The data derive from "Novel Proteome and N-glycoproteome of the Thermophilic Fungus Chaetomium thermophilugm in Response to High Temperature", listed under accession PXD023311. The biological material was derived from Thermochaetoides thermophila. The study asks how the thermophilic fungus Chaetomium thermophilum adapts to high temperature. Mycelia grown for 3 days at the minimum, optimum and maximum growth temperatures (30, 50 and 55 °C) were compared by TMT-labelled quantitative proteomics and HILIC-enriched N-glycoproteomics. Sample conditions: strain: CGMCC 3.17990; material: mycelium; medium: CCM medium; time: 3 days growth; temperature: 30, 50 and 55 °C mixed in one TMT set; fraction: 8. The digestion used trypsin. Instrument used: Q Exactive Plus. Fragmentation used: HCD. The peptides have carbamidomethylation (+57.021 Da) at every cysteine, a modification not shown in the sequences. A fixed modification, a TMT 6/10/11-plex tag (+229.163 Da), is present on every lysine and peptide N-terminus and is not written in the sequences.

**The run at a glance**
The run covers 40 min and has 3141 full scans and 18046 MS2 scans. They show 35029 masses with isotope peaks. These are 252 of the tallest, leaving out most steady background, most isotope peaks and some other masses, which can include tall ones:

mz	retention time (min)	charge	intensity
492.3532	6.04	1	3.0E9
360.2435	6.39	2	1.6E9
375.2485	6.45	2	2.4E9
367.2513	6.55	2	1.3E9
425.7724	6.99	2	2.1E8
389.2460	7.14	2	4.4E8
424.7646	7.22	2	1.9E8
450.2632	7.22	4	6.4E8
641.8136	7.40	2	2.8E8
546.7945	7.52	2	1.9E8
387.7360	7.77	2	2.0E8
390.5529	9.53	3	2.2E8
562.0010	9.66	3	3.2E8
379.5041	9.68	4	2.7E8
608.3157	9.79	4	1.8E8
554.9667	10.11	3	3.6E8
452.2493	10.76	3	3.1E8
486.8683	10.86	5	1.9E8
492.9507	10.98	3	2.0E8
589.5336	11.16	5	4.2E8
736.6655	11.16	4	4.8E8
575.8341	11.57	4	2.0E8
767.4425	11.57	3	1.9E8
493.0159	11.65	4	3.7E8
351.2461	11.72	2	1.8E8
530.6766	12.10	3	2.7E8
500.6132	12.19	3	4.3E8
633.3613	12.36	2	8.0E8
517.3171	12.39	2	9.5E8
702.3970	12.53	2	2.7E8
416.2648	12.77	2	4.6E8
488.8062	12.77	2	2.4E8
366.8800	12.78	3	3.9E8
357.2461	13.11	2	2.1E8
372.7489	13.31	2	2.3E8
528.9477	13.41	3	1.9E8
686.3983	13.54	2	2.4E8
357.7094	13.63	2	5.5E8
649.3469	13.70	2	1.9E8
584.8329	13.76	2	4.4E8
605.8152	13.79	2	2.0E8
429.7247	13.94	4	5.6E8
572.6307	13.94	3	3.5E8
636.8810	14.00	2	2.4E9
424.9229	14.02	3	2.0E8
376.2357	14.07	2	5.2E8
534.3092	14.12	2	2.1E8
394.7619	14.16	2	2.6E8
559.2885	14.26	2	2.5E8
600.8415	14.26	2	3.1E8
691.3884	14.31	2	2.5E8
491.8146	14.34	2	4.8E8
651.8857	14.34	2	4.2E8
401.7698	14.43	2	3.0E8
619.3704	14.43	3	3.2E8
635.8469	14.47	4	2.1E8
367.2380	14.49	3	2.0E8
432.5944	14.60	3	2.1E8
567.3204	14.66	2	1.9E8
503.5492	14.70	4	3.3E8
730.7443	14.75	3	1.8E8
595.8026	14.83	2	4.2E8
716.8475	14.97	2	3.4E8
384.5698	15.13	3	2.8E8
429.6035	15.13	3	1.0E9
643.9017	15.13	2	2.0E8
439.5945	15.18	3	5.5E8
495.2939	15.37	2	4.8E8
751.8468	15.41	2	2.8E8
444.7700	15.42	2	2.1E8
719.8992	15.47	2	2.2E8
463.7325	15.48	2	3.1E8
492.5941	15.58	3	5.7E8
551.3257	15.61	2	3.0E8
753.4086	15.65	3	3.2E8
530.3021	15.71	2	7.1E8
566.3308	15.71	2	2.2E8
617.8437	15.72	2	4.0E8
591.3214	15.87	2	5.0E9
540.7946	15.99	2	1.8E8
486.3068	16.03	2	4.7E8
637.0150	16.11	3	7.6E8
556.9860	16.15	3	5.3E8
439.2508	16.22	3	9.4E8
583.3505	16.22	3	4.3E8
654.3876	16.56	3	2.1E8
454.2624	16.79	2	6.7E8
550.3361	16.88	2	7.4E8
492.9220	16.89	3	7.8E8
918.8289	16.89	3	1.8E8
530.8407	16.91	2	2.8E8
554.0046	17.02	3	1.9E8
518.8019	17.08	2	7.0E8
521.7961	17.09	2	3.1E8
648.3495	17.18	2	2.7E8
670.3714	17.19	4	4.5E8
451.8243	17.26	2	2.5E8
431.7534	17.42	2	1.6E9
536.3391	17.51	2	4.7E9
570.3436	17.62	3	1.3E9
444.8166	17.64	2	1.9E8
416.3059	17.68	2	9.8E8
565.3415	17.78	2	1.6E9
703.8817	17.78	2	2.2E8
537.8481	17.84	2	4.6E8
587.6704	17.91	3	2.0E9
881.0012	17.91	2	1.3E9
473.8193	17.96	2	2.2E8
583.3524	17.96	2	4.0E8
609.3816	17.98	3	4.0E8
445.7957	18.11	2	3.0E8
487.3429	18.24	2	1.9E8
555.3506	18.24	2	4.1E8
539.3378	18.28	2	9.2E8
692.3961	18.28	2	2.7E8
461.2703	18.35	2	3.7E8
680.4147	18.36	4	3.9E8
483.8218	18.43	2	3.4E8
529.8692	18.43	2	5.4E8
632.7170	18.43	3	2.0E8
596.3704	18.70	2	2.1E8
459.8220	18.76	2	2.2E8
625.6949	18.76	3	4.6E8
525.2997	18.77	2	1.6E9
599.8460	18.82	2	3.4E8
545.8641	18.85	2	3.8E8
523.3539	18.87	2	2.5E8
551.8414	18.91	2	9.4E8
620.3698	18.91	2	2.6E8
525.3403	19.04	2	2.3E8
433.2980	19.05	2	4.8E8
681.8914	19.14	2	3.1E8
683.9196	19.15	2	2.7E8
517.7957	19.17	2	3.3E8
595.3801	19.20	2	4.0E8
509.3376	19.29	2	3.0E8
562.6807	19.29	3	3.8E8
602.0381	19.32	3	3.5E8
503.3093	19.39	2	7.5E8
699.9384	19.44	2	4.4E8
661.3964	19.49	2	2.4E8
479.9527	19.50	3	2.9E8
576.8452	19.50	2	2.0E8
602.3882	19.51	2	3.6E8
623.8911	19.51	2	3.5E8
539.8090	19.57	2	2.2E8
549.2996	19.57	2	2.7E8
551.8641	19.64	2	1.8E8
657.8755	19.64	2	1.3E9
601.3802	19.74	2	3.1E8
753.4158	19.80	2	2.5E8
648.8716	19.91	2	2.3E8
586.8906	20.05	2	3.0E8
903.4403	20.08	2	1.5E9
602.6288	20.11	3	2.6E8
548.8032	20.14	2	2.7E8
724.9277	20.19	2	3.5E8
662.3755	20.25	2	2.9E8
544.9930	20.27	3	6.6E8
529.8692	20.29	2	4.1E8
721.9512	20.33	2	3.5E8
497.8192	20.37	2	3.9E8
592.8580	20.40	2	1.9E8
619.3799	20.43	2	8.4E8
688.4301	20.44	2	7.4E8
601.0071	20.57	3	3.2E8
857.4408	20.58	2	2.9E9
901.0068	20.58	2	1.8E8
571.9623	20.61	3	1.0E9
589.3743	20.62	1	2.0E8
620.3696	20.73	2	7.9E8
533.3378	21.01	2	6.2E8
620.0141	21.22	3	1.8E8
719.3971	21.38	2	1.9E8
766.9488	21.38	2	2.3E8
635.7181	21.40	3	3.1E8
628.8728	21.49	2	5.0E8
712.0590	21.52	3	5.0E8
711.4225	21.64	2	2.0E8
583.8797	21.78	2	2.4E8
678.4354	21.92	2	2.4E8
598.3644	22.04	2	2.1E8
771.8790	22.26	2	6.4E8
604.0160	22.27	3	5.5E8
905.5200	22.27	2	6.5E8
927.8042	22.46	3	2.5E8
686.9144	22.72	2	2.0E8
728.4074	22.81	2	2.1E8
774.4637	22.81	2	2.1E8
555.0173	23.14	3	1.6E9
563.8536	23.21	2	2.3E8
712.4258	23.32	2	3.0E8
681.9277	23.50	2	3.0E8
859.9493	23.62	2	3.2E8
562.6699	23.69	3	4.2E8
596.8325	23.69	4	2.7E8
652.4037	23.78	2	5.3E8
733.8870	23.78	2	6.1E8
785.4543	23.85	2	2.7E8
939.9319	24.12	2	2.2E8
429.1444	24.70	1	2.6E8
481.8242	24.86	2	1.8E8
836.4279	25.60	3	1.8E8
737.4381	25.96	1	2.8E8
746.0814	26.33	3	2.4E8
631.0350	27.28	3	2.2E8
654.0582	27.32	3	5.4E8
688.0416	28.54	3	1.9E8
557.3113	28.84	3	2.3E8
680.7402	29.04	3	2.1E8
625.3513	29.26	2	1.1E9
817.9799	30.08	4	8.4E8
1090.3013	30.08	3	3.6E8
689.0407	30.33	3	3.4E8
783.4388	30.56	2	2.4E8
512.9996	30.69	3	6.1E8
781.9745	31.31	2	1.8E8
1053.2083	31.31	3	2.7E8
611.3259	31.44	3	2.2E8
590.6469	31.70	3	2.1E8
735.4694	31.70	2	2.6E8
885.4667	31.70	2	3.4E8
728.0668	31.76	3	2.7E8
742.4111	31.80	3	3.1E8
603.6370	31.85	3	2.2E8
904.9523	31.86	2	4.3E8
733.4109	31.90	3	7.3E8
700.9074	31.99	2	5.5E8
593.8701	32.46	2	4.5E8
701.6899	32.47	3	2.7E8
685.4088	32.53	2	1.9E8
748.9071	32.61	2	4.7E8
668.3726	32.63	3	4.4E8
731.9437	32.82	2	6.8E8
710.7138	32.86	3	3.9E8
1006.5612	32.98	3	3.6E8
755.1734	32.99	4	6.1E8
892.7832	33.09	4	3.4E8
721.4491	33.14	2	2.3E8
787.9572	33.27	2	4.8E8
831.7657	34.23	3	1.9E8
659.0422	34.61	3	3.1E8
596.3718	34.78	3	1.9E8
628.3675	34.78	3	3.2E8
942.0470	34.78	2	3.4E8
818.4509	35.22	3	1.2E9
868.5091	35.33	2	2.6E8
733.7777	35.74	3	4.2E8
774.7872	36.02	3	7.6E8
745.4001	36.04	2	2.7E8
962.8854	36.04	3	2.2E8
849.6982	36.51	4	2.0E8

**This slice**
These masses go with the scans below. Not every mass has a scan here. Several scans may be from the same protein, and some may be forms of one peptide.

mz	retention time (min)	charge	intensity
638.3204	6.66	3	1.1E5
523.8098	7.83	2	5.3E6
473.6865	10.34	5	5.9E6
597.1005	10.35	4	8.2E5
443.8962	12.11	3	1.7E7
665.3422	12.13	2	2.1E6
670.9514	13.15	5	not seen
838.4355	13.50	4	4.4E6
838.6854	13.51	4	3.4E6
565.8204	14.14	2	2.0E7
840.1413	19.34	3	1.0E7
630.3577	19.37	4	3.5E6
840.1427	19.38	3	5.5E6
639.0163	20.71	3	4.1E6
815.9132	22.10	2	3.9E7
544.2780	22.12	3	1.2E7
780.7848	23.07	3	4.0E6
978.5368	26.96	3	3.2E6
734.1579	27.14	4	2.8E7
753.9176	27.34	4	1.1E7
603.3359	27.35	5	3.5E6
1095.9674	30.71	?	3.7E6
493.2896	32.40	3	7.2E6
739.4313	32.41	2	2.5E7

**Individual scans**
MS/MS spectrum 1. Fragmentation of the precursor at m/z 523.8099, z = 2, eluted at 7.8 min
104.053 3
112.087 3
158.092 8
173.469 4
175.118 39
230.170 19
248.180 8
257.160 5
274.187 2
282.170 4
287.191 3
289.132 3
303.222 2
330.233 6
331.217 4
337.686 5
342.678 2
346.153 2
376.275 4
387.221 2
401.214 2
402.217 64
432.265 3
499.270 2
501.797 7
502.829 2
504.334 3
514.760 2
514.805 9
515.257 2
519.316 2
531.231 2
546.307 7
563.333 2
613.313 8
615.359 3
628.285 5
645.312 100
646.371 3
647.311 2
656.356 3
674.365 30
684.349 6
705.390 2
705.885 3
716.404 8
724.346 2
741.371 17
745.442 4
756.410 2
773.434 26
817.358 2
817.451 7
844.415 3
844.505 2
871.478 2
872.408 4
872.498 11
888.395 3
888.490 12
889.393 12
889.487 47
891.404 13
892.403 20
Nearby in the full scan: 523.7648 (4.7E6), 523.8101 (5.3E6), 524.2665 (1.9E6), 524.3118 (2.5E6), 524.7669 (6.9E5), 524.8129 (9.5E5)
Ranked matches: {"TTNQVVR": "99%"}
From: Importin N-terminal domain-containing protein (CTHT_0022490, G0S4E1, Chaetomium thermophilum)
Identified fragments: imm(R-NH3) 112.087; y1-NH3 158.092; y1 175.118; intact tag 230.170; y2-NH3 257.160; y2 274.187; a1 303.222; b1 331.217; b2 432.265; p-H2O^2 514.805; b3 546.307; y5 615.359; a4 646.371; b4-H2O 656.356; b4 674.365; y6 716.404; a5 745.442; b5-NH3 756.410; b5 773.434; a6 844.505; b6 872.498
Probable co-eluting peptide: GDPNAGMR, 2+, precursor 523.77. Ions: b2 402.217; b3 499.270; b4 613.313; y6 645.312; b5 684.349; b6 741.371; b7 872.408

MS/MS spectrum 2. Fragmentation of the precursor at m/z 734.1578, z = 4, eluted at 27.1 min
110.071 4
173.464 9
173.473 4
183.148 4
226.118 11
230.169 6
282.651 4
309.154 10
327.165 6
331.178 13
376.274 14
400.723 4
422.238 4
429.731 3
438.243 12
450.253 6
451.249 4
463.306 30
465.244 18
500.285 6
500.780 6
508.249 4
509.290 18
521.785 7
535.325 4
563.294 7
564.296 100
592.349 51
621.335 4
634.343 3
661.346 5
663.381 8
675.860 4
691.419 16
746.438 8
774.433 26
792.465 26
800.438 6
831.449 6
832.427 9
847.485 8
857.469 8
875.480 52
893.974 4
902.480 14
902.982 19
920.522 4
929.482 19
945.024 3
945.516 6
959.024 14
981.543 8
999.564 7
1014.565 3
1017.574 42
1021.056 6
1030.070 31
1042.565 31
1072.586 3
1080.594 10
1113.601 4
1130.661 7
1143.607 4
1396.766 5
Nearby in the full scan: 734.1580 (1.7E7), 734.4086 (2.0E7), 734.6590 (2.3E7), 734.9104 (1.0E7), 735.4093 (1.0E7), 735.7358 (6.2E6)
Ranked matches: {"GYNPLTPPNLLQHEIPQTVESK": "99%"}
From: Phospho-2-dehydro-3-deoxyheptonate aldolase (CTHT_0059500, G0SES1, Chaetomium thermophilum)
Identified fragments: imm(H) 110.071; internal PQ 226.118; intact tag 230.169; internal PPN 309.154; internal PQT 327.165; y1 376.274; internal PPNL 422.238; b2 450.253; y2 463.306; y7-H2O^2 500.285; y7-NH3^2 500.780; internal LQHE 508.249; y7^2 509.290; internal PPNLL 535.325; b3 564.296; y3 592.349; b4 661.346; internal PPNLLQ 663.381; y4 691.419; a5 746.438; b5 774.433; y5 792.465; a6 847.485; b6-H2O 857.469; b6 875.480; b14-NH3^2 893.974; b14^2 902.480; b14^2 13C 902.982; y6 920.522; b15^2 959.024; y15^2 981.543; y7-H2O 999.564; y7 1017.574; y16-H2O^2 1021.056; y16^2 1030.070; y17^2 1080.594; y8 1130.661; y10 1396.766

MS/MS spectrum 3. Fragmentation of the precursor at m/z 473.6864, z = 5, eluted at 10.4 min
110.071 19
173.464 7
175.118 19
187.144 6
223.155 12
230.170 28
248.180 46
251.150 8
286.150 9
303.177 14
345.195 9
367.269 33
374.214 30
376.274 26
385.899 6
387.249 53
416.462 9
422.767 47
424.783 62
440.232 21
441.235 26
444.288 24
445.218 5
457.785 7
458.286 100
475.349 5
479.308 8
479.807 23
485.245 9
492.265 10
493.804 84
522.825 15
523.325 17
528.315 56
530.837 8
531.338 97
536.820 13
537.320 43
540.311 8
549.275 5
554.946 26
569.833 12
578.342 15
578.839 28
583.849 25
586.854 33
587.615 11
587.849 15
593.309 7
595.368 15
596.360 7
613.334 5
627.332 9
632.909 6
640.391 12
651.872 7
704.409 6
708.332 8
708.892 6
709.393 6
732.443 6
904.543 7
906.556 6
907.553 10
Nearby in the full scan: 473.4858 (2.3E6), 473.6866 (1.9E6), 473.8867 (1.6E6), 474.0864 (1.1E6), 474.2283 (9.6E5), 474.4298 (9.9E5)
Ranked matches: {"KADAAASTQNVDKK via the M+1 peak": "99%"}
From: ATP-dependent RNA helicase SUB2 (CTHT_0012740, G0S189, Chaetomium thermophilum)
Identified fragments: intact tag 230.170; y2^2 367.269; y1 376.274; b3^2 387.249; b4^2 422.767; y3^2 424.783; b5^2 458.286; b6^2 493.804; y5-NH3^2 522.825; y5-NH3^2 13C 523.325; b7-H2O^2 528.315; y5^2 531.338; b7^2 537.320; b8-H2O^2 578.839; y6-NH3^2 586.854; b8^2 587.849; y6^2 595.368; b9^2 651.872; b10^2 708.892; b10^2 13C 709.393

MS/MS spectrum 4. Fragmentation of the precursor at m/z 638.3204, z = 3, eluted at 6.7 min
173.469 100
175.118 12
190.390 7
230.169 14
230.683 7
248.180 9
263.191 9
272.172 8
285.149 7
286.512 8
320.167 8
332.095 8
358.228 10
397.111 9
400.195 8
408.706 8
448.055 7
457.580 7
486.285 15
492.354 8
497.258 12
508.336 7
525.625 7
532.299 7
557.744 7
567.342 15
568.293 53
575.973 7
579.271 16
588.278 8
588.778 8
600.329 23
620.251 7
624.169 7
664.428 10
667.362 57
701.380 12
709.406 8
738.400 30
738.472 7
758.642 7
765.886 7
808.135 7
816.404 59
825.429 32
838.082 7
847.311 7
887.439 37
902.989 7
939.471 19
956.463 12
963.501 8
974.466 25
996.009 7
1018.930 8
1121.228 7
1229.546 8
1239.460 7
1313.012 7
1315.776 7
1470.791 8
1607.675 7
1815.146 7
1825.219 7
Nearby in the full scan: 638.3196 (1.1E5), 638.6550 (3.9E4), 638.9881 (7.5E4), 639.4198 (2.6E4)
Ranked matches: {"QQNTDASNSAVANAHR": "99%"}
From: Chromatin modification-related protein (CTHT_0006750, G0RYH9, Chaetomium thermophilum)
Identified fragments: y1 175.118; intact tag 230.169; b1 358.228; b2 486.285; y4 497.258; y5 568.293; b3 600.329; y6 667.362; b4 701.380; y7 738.400; b5 816.404; y8 825.429; b6 887.439; y9 939.471; b7-H2O 956.463; b7 974.466; b10-NH3 1229.546

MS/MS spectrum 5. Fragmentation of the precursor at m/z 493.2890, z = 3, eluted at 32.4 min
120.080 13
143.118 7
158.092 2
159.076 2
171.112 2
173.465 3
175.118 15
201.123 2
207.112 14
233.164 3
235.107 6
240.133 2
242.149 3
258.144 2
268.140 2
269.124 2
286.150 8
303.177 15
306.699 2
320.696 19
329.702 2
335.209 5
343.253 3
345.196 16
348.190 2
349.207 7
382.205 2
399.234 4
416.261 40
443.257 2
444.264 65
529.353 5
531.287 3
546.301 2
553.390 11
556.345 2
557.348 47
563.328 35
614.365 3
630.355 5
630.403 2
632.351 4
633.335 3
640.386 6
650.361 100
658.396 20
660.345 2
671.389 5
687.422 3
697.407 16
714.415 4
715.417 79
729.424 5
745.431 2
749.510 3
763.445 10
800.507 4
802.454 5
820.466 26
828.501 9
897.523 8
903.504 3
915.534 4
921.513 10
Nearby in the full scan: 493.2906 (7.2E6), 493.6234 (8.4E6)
Ranked matches: {"DVLTGLSFLQR": "99%"}
From: Kynurenine formamidase (CTHT_0015770, G0S228, Chaetomium thermophilum)
Identified fragments: imm(F) 120.080; internal GL-CO 143.118; y1-NH3 158.092; internal TG 159.076; internal GL 171.112; y1 175.118; internal LS 201.123; internal SF-CO 207.112; internal SF 235.107; internal GLS-H2O 240.133; internal LQ 242.149; internal GLS 258.144; y2-NH3 286.150; y2 303.177; b1 345.196; internal LSF 348.190; y3-NH3 399.234; y3 416.261; b2 444.264; a3 529.353; y4-NH3 546.301; b3 557.348; y4 563.328; a4 630.403; y5-H2O 632.351; y5-NH3 633.335; b4-H2O 640.386; y5 650.361; b4 658.396; a5 687.422; b5-H2O 697.407; b5 715.417; y6-H2O 745.431; y6 763.445; a6 800.507; y7-H2O 802.454; y7 820.466; b6 828.501; b7-H2O 897.523; y8-H2O 903.504; b7 915.534; y8 921.513

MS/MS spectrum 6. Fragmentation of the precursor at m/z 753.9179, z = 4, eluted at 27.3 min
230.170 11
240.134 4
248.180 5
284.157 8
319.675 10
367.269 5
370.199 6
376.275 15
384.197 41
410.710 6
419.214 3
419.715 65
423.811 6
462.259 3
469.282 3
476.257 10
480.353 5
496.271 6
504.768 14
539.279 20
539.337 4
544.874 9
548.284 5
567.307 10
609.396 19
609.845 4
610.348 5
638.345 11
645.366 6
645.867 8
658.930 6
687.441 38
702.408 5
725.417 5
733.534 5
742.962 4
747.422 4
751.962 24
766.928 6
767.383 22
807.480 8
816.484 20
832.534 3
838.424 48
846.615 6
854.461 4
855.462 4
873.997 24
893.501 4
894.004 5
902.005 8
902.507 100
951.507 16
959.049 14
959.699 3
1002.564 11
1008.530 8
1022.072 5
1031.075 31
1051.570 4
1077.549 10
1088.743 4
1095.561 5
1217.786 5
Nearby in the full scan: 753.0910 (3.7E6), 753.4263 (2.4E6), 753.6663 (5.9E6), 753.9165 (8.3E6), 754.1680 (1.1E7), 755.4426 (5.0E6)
Ranked matches: {"HEAAEALGSLGDEEGVEEILKK via the M+1 peak": "99%"}
From: Deoxyhypusine hydroxylase (LIA1, G0S556, Chaetomium thermophilum)
Identified fragments: intact tag 230.170; b3^2 284.157; b4^2 319.675; y2^2 367.269; y1 376.275; b5^2 384.197; b6-H2O^2 410.710; b6^2 419.715; y3^2 423.811; b7^2 476.257; y4^2 480.353; b2 496.271; b8^2 504.768; b9-H2O^2 539.279; y5^2 544.874; b9^2 548.284; b3 567.307; y6^2 609.396; a4 610.348; b4 638.345; y7^2 658.930; y8^2 687.441; y16^3 725.417; y2 733.534; y9-H2O^2 742.962; y9^2 751.962; b5 767.383; y10-H2O^2 807.480; y10^2 816.484; b6 838.424; y3 846.615; y11^2 873.997; y12-H2O^2 893.501; y12-H2O^2 13C 894.004; y12^2 902.507; b7 951.507; y13^2 959.049; y4 959.699; y14^2 1002.564; b8 1008.530; y15-H2O^2 1022.072; y15^2 1031.075; b9-H2O 1077.549; y5 1088.743; b9 1095.561; y6 1217.786

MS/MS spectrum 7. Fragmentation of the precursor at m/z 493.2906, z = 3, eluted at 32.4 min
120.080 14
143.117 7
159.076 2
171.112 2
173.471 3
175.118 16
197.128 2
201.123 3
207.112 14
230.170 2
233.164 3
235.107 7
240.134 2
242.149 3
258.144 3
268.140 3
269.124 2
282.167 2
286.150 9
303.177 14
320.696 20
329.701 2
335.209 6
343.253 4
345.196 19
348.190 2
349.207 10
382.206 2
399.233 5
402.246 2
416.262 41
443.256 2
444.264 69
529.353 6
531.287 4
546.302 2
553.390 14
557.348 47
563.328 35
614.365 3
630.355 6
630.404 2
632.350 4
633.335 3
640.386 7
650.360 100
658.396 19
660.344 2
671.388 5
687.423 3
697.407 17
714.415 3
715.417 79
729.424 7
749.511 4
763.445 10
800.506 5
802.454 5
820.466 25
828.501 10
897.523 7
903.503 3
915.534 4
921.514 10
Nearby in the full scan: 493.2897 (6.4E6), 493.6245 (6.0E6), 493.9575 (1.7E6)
Same precursor as scan 5 and at about the same time. Recurring here: scan 5's y1, y2, y3, y4, y5, y6, y7 and y8.
Ranked matches: {"DVLTGLSFLQR": "99%"}
From: Kynurenine formamidase (CTHT_0015770, G0S228, Chaetomium thermophilum)
Identified fragments: imm(F) 120.080; internal GL-CO 143.117; internal TG 159.076; internal GL 171.112; y1 175.118; internal LS 201.123; internal SF-CO 207.112; intact tag 230.170; internal SF 235.107; internal GLS-H2O 240.134; internal LQ 242.149; internal GLS 258.144; y4^2 282.167; y2-NH3 286.150; y2 303.177; b1 345.196; internal LSF 348.190; y3-NH3 399.233; y3 416.262; b2 444.264; a3 529.353; y4-NH3 546.302; b3 557.348; y4 563.328; a4 630.404; y5-H2O 632.350; y5-NH3 633.335; b4-H2O 640.386; y5 650.360; b4 658.396; a5 687.423; b5-H2O 697.407; b5 715.417; y6 763.445; a6 800.506; y7-H2O 802.454; y7 820.466; b6 828.501; b7-H2O 897.523; y8-H2O 903.503; b7 915.534; y8 921.514

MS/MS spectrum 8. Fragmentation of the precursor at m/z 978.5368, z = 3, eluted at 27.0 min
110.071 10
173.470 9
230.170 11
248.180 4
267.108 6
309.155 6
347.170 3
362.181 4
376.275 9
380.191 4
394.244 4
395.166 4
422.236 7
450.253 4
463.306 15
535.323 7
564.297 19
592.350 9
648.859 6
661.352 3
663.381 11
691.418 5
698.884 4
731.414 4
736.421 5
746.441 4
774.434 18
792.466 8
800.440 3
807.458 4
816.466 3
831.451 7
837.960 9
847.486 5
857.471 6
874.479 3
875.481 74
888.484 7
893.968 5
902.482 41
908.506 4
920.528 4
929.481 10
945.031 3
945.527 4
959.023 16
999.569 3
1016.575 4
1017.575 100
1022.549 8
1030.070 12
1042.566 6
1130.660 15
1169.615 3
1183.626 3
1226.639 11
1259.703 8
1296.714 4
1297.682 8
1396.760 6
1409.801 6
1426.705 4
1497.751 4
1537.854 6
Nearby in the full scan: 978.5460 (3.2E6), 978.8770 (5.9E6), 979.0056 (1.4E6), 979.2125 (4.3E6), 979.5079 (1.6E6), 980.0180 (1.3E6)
Same neutral mass as scan 2, in a different charge state and at about the same time. Recurring here: that scan's y3, y4, y5, y6, y7, y8, y10 and y16^2.
Ranked matches: {"GYNPLTPPNLLQHEIPQTVESK": "99%"}
From: Phospho-2-dehydro-3-deoxyheptonate aldolase (CTHT_0059500, G0SES1, Chaetomium thermophilum)
Identified fragments: imm(H) 110.071; intact tag 230.170; internal HE 267.108; internal PPN 309.155; internal HEI-H2O 362.181; y1 376.275; internal HEI 380.191; internal QHE 395.166; internal PPNL 422.236; b2 450.253; y2 463.306; internal PPNLL 535.323; b3 564.297; y3 592.350; b4 661.352; internal PPNLLQ 663.381; y4 691.418; y10^2 698.884; a5 746.441; b5 774.434; y5 792.466; b13^2 837.960; a6 847.486; b6-H2O 857.471; b6 875.481; b14-NH3^2 893.968; b14^2 902.482; y6 920.528; b15^2 959.023; y7-H2O 999.569; y7 1017.575; y16^2 1030.070; y8 1130.660; b9 1183.626; y9 1259.703; b10 1296.714; y10 1396.760; b11 1409.801; b12 1537.854

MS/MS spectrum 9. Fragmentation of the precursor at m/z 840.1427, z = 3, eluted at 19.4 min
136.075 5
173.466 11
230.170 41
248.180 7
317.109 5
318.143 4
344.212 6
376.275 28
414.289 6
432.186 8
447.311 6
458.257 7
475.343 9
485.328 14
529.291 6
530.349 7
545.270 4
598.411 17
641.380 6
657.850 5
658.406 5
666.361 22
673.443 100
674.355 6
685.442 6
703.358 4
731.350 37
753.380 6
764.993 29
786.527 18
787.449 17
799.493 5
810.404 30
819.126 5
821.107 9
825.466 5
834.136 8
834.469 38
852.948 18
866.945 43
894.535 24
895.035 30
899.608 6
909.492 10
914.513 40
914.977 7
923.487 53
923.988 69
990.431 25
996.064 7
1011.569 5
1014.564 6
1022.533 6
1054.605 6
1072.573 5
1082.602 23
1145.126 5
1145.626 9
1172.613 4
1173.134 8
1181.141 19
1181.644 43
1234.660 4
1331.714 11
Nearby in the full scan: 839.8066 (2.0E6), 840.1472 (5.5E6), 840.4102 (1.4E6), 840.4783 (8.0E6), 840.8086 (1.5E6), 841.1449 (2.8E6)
Ranked matches: {"NNASDGSDKGTNLLPTVK": "99%"}
From: Calcium/calmodulin dependent protein kinase-like protein (CTHT_0016150, G0S266, Chaetomium thermophilum)
Identified fragments: intact tag 230.170; b1 344.212; y1 376.275; b2 458.257; y2 475.343; b3 529.291; y4 673.443; a5 703.358; b5 731.350; b11^2 753.380; y10^2 764.993; y5 786.527; b12^2 810.404; p-H2O^3 834.136; p-NH3^3 834.469; b13^2 866.945; y13^2 894.535; y13^2 13C 895.035; y6 899.608; b14-NH3^2 914.977; b14^2 923.487; b14^2 13C 923.988; b8 990.431; b16^2 1022.533

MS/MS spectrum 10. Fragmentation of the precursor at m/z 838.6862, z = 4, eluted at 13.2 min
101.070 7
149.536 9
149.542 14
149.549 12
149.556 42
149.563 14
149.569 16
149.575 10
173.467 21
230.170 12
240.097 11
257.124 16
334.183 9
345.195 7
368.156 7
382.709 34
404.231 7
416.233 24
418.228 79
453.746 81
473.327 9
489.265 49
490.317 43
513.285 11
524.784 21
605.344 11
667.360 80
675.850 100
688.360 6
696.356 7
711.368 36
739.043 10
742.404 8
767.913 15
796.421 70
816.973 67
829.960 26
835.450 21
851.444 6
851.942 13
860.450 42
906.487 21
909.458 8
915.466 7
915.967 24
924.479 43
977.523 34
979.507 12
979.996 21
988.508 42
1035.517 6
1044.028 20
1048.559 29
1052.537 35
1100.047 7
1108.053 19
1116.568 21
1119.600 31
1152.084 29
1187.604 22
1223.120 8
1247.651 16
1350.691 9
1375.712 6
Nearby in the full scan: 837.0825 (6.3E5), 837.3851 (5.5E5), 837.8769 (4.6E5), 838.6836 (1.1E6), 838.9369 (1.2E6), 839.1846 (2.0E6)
Ranked matches: {"DAPPGPAAAAAQQQQQGLAPPREEHN(+0.98)GGK via the M+1 peak": "90%"}
From: Calcium/calmodulin dependent protein kinase-like protein (CTHT_0016150, G0S266, Chaetomium thermophilum)
Identified fragments: imm(Q) 101.070; intact tag 230.170; internal QQ 257.124; b1 345.195; b2 416.233; y3 490.317; b3 513.285; y4 605.344; b5 667.360; y10^2 675.850; y11^2 711.368; y5 742.404; y12^2 767.913; y13^2 796.421; b7 835.450; y14-H2O^2 851.444; y14-NH3^2 851.942; y14^2 860.450; b8 906.487; y15-H2O^2 915.466; y15-NH3^2 915.967; y15^2 924.479; b9 977.523; y16-H2O^2 979.507; y16-NH3^2 979.996; y16^2 988.508; y17-NH3^2 1044.028; b10 1048.559; y17^2 1052.537; y18-NH3^2 1108.053; y18^2 1116.568; b11 1119.600; y19^2 1152.084; y20^2 1187.604; y21^2 1223.120; b12 1247.651; y10 1350.691; b13 1375.712

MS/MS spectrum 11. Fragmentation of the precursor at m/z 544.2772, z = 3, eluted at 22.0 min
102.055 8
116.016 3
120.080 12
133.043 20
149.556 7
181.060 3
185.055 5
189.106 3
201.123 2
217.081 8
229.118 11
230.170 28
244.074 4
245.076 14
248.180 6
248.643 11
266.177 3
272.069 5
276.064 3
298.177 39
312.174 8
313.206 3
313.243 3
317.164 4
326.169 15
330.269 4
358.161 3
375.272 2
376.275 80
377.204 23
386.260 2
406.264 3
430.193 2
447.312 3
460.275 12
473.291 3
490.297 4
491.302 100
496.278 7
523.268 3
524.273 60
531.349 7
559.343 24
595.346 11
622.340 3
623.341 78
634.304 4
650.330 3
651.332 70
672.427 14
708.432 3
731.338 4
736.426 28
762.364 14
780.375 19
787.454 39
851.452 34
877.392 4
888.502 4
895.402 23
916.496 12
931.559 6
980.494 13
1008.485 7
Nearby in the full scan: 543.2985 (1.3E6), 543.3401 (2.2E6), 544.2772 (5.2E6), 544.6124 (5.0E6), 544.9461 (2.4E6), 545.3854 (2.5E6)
Ranked matches: {"M(+15.99)FVLDECDK": "99%"}
From: ATP-dependent RNA helicase SUB2 (CTHT_0012740, G0S189, Chaetomium thermophilum)
Identified fragments: imm(E) 102.055; imm(F) 120.080; imm(C(cam)) 133.043; internal LD-CO 201.123; internal DE-CO 217.081; internal LD 229.118; intact tag 230.170; internal DE 245.076; internal CD 276.064; y3-H2O^2 317.164; y3^2 326.169; internal LDE 358.161; y1 376.275; b1 377.204; b2-CH4SO 460.275; y2-H2O 473.291; y2 491.302; a2 496.278; b2 524.273; b3-CH4SO 559.343; a3 595.346; b3 623.341; y3-NH3 634.304; y3 651.332; b4-CH4SO 672.427; a4 708.432; b4 736.426; y4-H2O 762.364; y4 780.375; b5-CH4SO 787.454; b5 851.452; y5-H2O 877.392; y5 895.402; b6-CH4SO 916.496; b6 980.494; y6 1008.485

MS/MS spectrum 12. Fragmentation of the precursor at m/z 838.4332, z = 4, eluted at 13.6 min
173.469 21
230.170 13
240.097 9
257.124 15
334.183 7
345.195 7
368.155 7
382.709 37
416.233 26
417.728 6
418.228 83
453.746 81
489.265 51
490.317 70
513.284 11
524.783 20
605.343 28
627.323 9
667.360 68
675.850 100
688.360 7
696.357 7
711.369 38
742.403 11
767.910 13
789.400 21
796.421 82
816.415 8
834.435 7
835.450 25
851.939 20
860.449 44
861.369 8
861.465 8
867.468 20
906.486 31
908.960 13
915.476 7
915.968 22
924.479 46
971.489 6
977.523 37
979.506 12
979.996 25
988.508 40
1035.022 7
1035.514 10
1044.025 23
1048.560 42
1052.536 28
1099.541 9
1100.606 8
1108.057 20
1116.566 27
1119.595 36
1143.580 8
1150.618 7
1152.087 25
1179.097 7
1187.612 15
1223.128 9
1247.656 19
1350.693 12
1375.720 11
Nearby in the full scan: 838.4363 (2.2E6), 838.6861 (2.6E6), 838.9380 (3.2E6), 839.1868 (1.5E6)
Ranked matches: {"DAPPGPAAAAAQQQQQGLAPPREEHN(+0.98)GGK": "99%"}
From: Calcium/calmodulin dependent protein kinase-like protein (CTHT_0016150, G0S266, Chaetomium thermophilum)
Identified fragments: intact tag 230.170; internal QQ 257.124; b1 345.195; b2 416.233; y3 490.317; b3 513.284; y4 605.343; y9^2 627.323; b5 667.360; y10^2 675.850; y11^2 711.369; y5 742.403; y12^2 767.910; y13^2 796.421; b7 835.450; y14-NH3^2 851.939; y14^2 860.449; b8 906.486; y15-H2O^2 915.476; y15-NH3^2 915.968; y15^2 924.479; b9 977.523; y16-H2O^2 979.506; y16-NH3^2 979.996; y16^2 988.508; y17-NH3^2 1044.025; b10 1048.560; y17^2 1052.536; y18-NH3^2 1108.057; y18^2 1116.566; b11 1119.595; y19-NH3^2 1143.580; y19^2 1152.087; y20-NH3^2 1179.097; y20^2 1187.612; y21^2 1223.128; b12 1247.656; y10 1350.693; b13 1375.720

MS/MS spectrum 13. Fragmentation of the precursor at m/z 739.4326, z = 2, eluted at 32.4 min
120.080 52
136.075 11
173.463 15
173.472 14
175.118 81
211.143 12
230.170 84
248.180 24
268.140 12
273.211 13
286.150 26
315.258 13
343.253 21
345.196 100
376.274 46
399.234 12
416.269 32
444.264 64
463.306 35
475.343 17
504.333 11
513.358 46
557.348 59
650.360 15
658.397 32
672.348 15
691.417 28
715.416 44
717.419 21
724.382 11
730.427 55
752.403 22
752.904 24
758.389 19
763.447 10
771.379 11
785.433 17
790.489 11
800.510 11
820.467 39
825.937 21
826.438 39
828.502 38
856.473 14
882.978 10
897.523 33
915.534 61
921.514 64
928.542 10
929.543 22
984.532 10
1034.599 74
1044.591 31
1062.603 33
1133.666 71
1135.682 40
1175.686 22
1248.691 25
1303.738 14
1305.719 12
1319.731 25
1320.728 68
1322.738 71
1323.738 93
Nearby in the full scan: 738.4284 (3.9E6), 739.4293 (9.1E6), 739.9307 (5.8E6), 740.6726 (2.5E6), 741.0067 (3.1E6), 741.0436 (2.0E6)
The same neutral mass as scan 7, in a different charge state and at about the same time. Shared peaks include that scan's b5, b6, b7, y1, y5, y6, y7 and y8.
Ranked matches: {"DVLTGLSFLQR": "99%"}
From: Kynurenine formamidase (CTHT_0015770, G0S228, Chaetomium thermophilum)
Identified fragments: imm(F) 120.080; y1 175.118; intact tag 230.170; y2-NH3 286.150; b1 345.196; y3-NH3 399.234; b2 444.264; b3 557.348; y5 650.360; b4 658.397; b5 715.416; p-H2O^2 730.427; y6 763.447; a6 800.510; y7 820.467; b6 828.502; b7-H2O 897.523; b7 915.534; y8 921.514; y9 1034.599; b8-H2O 1044.591; b8 1062.603; y10 1133.666; b9 1175.686; b10 1303.738

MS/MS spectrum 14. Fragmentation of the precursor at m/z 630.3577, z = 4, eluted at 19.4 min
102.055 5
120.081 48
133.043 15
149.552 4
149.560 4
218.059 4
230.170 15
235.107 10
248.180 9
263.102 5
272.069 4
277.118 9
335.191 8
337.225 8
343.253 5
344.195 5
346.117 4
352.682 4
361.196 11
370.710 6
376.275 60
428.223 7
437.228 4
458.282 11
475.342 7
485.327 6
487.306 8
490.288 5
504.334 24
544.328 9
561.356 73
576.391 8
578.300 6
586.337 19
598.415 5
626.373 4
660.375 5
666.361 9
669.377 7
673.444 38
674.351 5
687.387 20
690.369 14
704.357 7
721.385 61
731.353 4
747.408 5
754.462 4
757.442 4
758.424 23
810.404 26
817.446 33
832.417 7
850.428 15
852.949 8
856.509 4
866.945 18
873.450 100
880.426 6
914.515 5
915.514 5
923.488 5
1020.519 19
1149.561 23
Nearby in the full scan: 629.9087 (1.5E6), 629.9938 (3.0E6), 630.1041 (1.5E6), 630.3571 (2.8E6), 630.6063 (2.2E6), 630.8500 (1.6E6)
Same neutral mass as scan 9, in a different charge state and at about the same time. Recurring here: that scan's b5, b12^2, b13^2, b14^2, y1, y2 and y4.
Ranked matches: {"NNASDGSDKGTNLLPTVK": "90%"}
From: Calcium/calmodulin dependent protein kinase-like protein (CTHT_0016150, G0S266, Chaetomium thermophilum)
Identified fragments: intact tag 230.170; y4^2 337.225; y1 376.275; y2 475.342; y3 576.391; y4 673.444; b9^2 674.351; b5 731.353; b12^2 810.404; b13^2 866.945; b14^2 923.488

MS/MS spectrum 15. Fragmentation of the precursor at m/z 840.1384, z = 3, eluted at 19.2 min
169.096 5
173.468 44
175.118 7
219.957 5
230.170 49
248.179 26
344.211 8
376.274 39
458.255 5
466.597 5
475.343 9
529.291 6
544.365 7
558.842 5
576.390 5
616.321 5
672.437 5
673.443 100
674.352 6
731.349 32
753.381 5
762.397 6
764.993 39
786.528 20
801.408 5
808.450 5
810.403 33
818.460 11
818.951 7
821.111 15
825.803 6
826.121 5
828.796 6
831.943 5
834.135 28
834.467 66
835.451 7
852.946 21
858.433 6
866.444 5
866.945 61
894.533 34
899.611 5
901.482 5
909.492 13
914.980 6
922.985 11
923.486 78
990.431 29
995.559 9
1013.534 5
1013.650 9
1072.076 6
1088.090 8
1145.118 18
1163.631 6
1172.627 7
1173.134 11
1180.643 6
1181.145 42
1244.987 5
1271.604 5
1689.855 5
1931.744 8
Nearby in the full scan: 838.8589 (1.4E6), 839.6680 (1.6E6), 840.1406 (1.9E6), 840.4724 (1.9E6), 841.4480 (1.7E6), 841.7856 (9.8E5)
The same neutral mass as scan 14, at another charge and at about the same time. The peaks in common include scan 14's b9^2, b12^2, b13^2, b14^2, y1, y2, y3 and y4.
Ranked matches: {"NNASDGSDKGTNLLPTVK": "99%"}
From: Calcium/calmodulin dependent protein kinase-like protein (CTHT_0016150, G0S266, Chaetomium thermophilum)
Identified fragments: intact tag 230.170; b1 344.211; y1 376.274; b2 458.255; y2 475.343; b3 529.291; y3 576.390; b4 616.321; y4 673.443; b9^2 674.352; b5 731.349; b11^2 753.381; y10^2 764.993; y5 786.528; b12^2 810.403; p-H2O^3 834.135; p-NH3^3 834.467; b13-NH3^2 858.433; b13^2 866.945; y13^2 894.533; y6 899.611; b14-NH3^2 914.980; b14^2 923.486; b8 990.431; y15^2 995.559; b16-H2O^2 1013.534; y7 1013.650; b17^2 1072.076

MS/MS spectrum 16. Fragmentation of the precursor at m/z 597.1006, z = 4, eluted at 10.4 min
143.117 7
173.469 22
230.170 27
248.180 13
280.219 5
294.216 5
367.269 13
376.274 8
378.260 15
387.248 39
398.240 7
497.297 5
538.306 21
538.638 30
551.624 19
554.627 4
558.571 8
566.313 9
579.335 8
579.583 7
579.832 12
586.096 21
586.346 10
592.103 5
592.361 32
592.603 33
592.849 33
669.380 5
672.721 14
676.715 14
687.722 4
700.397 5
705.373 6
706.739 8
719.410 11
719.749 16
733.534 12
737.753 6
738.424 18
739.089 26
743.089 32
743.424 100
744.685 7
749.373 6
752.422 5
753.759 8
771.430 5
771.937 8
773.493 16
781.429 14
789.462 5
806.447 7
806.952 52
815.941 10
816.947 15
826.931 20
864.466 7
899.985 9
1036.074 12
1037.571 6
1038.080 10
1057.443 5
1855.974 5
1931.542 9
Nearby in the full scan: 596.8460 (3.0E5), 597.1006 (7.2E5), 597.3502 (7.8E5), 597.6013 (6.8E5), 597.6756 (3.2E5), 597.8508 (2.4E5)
Ranked matches: {"KADAAASTQNVDKK + a sodium ion in place of a proton (+21.982 Da) (site open)": "90%"}
From: ATP-dependent RNA helicase SUB2 (CTHT_0012740, G0S189, Chaetomium thermophilum)
Identified fragments: intact tag 230.170; b1^2 294.216; y2^2 367.269; y1 376.274; b3^2 387.248; y11^3 538.306; y11^3 13C 538.638; b8-NH3^2 579.335; p-H2O^4 592.603; p-NH3^4 592.849; y8^2 700.397; y2 733.534; y10^2 771.430; y10^2 13C 771.937; b3 773.493; y11^2 806.952; b12^2 826.931; y12^2 864.466; y13^2 899.985

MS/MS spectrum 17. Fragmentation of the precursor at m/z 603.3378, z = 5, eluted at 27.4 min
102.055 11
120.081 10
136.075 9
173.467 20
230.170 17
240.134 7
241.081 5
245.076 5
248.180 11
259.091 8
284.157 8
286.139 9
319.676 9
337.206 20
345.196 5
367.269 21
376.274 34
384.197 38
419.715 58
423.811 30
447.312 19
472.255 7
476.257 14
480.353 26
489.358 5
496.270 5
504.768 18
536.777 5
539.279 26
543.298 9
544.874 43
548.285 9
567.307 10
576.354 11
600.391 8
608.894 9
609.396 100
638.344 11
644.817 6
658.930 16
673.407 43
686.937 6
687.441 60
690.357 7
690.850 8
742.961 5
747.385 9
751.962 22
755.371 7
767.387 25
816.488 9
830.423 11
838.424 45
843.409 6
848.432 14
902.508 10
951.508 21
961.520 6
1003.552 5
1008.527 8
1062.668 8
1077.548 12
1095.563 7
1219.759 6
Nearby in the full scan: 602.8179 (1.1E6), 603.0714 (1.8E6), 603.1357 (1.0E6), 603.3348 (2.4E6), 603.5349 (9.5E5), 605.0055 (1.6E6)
Ranked matches: {"HEAAEALGSLGDEEGVEEILKK via the M+1 peak": "99%"}
From: Deoxyhypusine hydroxylase (LIA1, G0S556, Chaetomium thermophilum)
Identified fragments: imm(E) 102.055; intact tag 230.170; internal EE-H2O 241.081; internal DE 245.076; internal EE 259.091; b3^2 284.157; internal LGD 286.139; b4^2 319.676; y2^2 367.269; y1 376.274; b5^2 384.197; b6^2 419.715; y3^2 423.811; b7^2 476.257; y4^2 480.353; b2 496.270; b8^2 504.768; b9-H2O^2 539.279; y5^2 544.874; b9^2 548.285; b3 567.307; y6-H2O^2 600.391; y6^2 609.396; b4 638.344; y7^2 658.930; y8^2 687.441; b12^2 690.850; y9-H2O^2 742.961; y9^2 751.962; b13^2 755.371; b5 767.387; y10^2 816.488; b6 838.424; y12^2 902.508; b7 951.508; b8 1008.527; b9-H2O 1077.548; b9 1095.563

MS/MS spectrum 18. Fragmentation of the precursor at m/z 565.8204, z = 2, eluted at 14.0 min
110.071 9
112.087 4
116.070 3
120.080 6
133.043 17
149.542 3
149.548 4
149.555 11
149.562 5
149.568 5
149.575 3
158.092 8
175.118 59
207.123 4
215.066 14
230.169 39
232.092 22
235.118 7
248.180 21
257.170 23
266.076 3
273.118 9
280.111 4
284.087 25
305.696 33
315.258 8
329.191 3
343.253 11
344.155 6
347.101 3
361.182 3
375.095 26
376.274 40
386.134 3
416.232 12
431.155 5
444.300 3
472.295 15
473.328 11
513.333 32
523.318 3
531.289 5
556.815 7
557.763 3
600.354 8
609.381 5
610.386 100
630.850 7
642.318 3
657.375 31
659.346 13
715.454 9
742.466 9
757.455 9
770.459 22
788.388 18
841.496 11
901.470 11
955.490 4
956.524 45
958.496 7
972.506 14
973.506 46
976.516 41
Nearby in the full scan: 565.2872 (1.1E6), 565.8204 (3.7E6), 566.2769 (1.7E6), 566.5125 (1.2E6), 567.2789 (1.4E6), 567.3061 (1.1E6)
Ranked matches: {"LEQGIADR": "99%"}
From: RNA splicing factor PRP9-like protein (CTHT_0027610, G0S767, Chaetomium thermophilum)
Identified fragments: imm(R-NH3) 112.087; y1-NH3 158.092; y1 175.118; intact tag 230.169; y2-NH3 273.118; a1 315.258; b1 343.253; y3-NH3 344.155; y3 361.182; a2 444.300; b2 472.295; y5 531.289; p-H2O^2 556.815; b3 600.354; y6-NH3 642.318; b4 657.375; y6 659.346; a5 742.466; b5 770.459; y7 788.388; b6 841.496; b7 956.524

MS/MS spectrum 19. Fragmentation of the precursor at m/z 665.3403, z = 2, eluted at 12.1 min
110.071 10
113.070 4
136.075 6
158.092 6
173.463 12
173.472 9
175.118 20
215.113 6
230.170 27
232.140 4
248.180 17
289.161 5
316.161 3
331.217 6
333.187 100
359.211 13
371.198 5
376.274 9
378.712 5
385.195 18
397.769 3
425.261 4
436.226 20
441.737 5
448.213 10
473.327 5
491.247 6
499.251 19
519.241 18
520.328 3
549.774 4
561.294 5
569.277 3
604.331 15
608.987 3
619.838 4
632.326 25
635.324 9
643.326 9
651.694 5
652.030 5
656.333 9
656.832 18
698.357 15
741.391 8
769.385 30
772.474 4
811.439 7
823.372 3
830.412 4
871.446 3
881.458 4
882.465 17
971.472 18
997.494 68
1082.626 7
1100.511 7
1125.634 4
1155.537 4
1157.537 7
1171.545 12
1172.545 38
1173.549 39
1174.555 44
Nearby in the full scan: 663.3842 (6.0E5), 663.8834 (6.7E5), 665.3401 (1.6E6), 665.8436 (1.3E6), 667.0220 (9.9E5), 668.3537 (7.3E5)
Ranked matches: {"ECIHIDTGR": "99%"}
From: Calcium/calmodulin dependent protein kinase-like protein (CTHT_0016150, G0S266, Chaetomium thermophilum)
Identified fragments: imm(H) 110.071; y1-NH3 158.092; y1 175.118; y2-NH3 215.113; intact tag 230.170; y2 232.140; y3-NH3 316.161; a1 331.217; y3 333.187; b1 359.211; b4^2 385.195; b5^2 441.737; y4 448.213; a2 491.247; b6^2 499.251; b2 519.241; b7^2 549.774; y5 561.294; b8-H2O^2 569.277; a3 604.331; b3 632.326; p-H2O^2 656.333; p-NH3^2 656.832; y6 698.357; a4 741.391; b4 769.385; y7 811.439; b5 882.465; y8 971.472; b6 997.494

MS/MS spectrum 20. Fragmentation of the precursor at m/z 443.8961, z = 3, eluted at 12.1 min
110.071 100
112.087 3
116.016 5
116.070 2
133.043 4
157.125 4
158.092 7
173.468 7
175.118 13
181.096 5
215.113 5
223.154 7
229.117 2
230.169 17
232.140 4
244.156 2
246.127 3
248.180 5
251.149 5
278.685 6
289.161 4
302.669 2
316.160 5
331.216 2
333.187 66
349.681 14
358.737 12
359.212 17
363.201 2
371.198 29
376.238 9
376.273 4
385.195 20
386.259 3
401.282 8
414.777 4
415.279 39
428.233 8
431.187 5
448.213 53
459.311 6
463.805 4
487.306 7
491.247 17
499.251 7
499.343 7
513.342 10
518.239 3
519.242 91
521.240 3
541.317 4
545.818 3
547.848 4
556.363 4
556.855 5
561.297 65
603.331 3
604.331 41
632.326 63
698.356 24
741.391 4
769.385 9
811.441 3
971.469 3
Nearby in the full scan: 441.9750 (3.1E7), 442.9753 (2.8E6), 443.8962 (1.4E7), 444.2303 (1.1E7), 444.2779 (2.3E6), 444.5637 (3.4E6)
The same neutral mass as scan 19, at another charge and at about the same time. The peaks in common include that scan's y1, y2, y3, y4, y5, y6, y7 and y8.
Ranked matches: {"ECIHIDTGR": "99%"}
From: Calcium/calmodulin dependent protein kinase-like protein (CTHT_0016150, G0S266, Chaetomium thermophilum)
Identified fragments: imm(H) 110.071; imm(R-NH3) 112.087; imm(C(cam)) 133.043; y1-NH3 158.092; y1 175.118; y2-NH3 215.113; internal IH-CO 223.154; internal ID 229.117; intact tag 230.169; y2 232.140; internal IH 251.149; y3-NH3 316.160; a1 331.216; y3 333.187; y6^2 349.681; b1 359.212; b4^2 385.195; y4-NH3 431.187; y4 448.213; a2 491.247; b6^2 499.251; b2 519.242; y5 561.297; a3 604.331; b3 632.326; y6 698.356; a4 741.391; b4 769.385; y7 811.441; y8 971.469

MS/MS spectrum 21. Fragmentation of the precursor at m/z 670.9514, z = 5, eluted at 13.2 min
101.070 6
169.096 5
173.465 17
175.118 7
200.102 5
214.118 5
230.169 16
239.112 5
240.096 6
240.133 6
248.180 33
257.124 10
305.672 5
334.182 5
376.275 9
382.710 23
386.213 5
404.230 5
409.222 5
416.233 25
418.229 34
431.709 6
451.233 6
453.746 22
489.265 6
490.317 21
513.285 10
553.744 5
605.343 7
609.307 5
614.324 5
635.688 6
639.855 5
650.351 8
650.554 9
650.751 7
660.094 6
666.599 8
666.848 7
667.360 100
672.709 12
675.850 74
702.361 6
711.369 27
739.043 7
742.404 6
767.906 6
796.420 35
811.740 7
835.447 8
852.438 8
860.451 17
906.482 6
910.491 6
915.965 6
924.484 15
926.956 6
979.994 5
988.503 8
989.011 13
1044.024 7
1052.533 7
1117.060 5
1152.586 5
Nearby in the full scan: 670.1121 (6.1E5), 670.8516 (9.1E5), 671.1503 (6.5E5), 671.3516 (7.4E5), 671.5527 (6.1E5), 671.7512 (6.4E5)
The same neutral mass as scan 12, in a different charge state and at about the same time. The peaks in common include scan 12's y10^2, y11^2, y12^2, y13^2, y14^2, y15^2, y16^2 and y17^2.
Ranked matches: {"DAPPGPAAAAAQQQQQGLAPPREEHN(+0.98)GGK": "99%"}
From: Calcium/calmodulin dependent protein kinase-like protein (CTHT_0016150, G0S266, Chaetomium thermophilum)
Identified fragments: imm(Q) 101.070; internal AP 169.096; internal AQ 200.102; internal AAA 214.118; intact tag 230.169; internal PAA 240.133; internal QQ 257.124; y1 376.275; b2 416.233; y3 490.317; b3 513.285; y4 605.343; y10-H2O^2 666.848; b5 667.360; y10^2 675.850; y11-H2O^2 702.361; y11^2 711.369; y5 742.404; y12^2 767.906; y13^2 796.420; b7 835.447; y14^2 860.451; b8 906.482; y15-NH3^2 915.965; y15^2 924.484; y16-NH3^2 979.994; y16^2 988.503; y16^2 13C 989.011; y17-NH3^2 1044.024; y17^2 1052.533

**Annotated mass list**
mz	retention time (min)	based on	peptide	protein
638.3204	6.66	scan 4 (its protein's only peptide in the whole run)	QQNTDASNSAVANAHR	Chromatin modification-related protein (G0RYH9) (rests on one peptide)
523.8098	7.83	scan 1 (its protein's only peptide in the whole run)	TTNQVVR	Importin N-terminal domain-containing protein (G0S4E1) (rests on one peptide)
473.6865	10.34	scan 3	KADAAASTQNVDKK via the M+1 peak	ATP-dependent RNA helicase SUB2 (G0S189)
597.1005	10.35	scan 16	KADAAASTQNVDKK, carrying a sodium ion in place of a proton (+21.982 Da) at an undetermined site	ATP-dependent RNA helicase SUB2 (G0S189)
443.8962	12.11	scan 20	ECIHIDTGR	Calcium/calmodulin dependent protein kinase-like protein (G0S266)
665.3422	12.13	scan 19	ECIHIDTGR	Calcium/calmodulin dependent protein kinase-like protein (G0S266)
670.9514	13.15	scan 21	DAPPGPAAAAAQQQQQGLAPPREEHN(+0.98)GGK	Calcium/calmodulin dependent protein kinase-like protein (G0S266)
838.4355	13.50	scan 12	DAPPGPAAAAAQQQQQGLAPPREEHN(+0.98)GGK	Calcium/calmodulin dependent protein kinase-like protein (G0S266)
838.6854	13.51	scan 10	DAPPGPAAAAAQQQQQGLAPPREEHN(+0.98)GGK via the M+1 peak	Calcium/calmodulin dependent protein kinase-like protein (G0S266)
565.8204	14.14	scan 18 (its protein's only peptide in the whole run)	LEQGIADR	RNA splicing factor PRP9-like protein (G0S767) (rests on one peptide)
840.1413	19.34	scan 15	NNASDGSDKGTNLLPTVK	Calcium/calmodulin dependent protein kinase-like protein (G0S266)
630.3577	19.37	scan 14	NNASDGSDKGTNLLPTVK	Calcium/calmodulin dependent protein kinase-like protein (G0S266)
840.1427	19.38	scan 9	NNASDGSDKGTNLLPTVK	Calcium/calmodulin dependent protein kinase-like protein (G0S266)
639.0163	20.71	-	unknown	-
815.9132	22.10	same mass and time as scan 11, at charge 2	M(+15.99)FVLDECDK	ATP-dependent RNA helicase SUB2 (G0S189)
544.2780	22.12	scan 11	M(+15.99)FVLDECDK	ATP-dependent RNA helicase SUB2 (G0S189)
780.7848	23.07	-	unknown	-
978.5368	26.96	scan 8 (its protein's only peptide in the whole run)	GYNPLTPPNLLQHEIPQTVESK	Phospho-2-dehydro-3-deoxyheptonate aldolase (G0SES1) (rests on one peptide)
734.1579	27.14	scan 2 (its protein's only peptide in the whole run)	GYNPLTPPNLLQHEIPQTVESK	Phospho-2-dehydro-3-deoxyheptonate aldolase (G0SES1) (rests on one peptide)
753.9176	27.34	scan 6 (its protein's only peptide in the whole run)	HEAAEALGSLGDEEGVEEILKK via the M+1 peak	LIA1 (rests on one peptide)
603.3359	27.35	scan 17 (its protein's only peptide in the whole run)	HEAAEALGSLGDEEGVEEILKK via the M+1 peak	LIA1 (rests on one peptide)
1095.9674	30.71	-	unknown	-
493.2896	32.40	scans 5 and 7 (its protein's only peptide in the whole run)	DVLTGLSFLQR	Kynurenine formamidase (G0S228) (rests on one peptide)
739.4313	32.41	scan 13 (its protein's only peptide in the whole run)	DVLTGLSFLQR	Kynurenine formamidase (G0S228) (rests on one peptide)

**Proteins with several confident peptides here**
- Scans 3, 11 and 16: 2 peptides of ATP-dependent RNA helicase SUB2 (CTHT_0012740, G0S189, Chaetomium thermophilum). These scans cover residues 28-41 and 199-207 of its 434 residues.
- Scans 9, 10, 12, 14, 15, 19, 20 and 21: 3 peptides of Calcium/calmodulin dependent protein kinase-like protein (CTHT_0016150, G0S266, Chaetomium thermophilum). These scans cover residues 36-44, 287-304 and 345-373 of its 475 residues.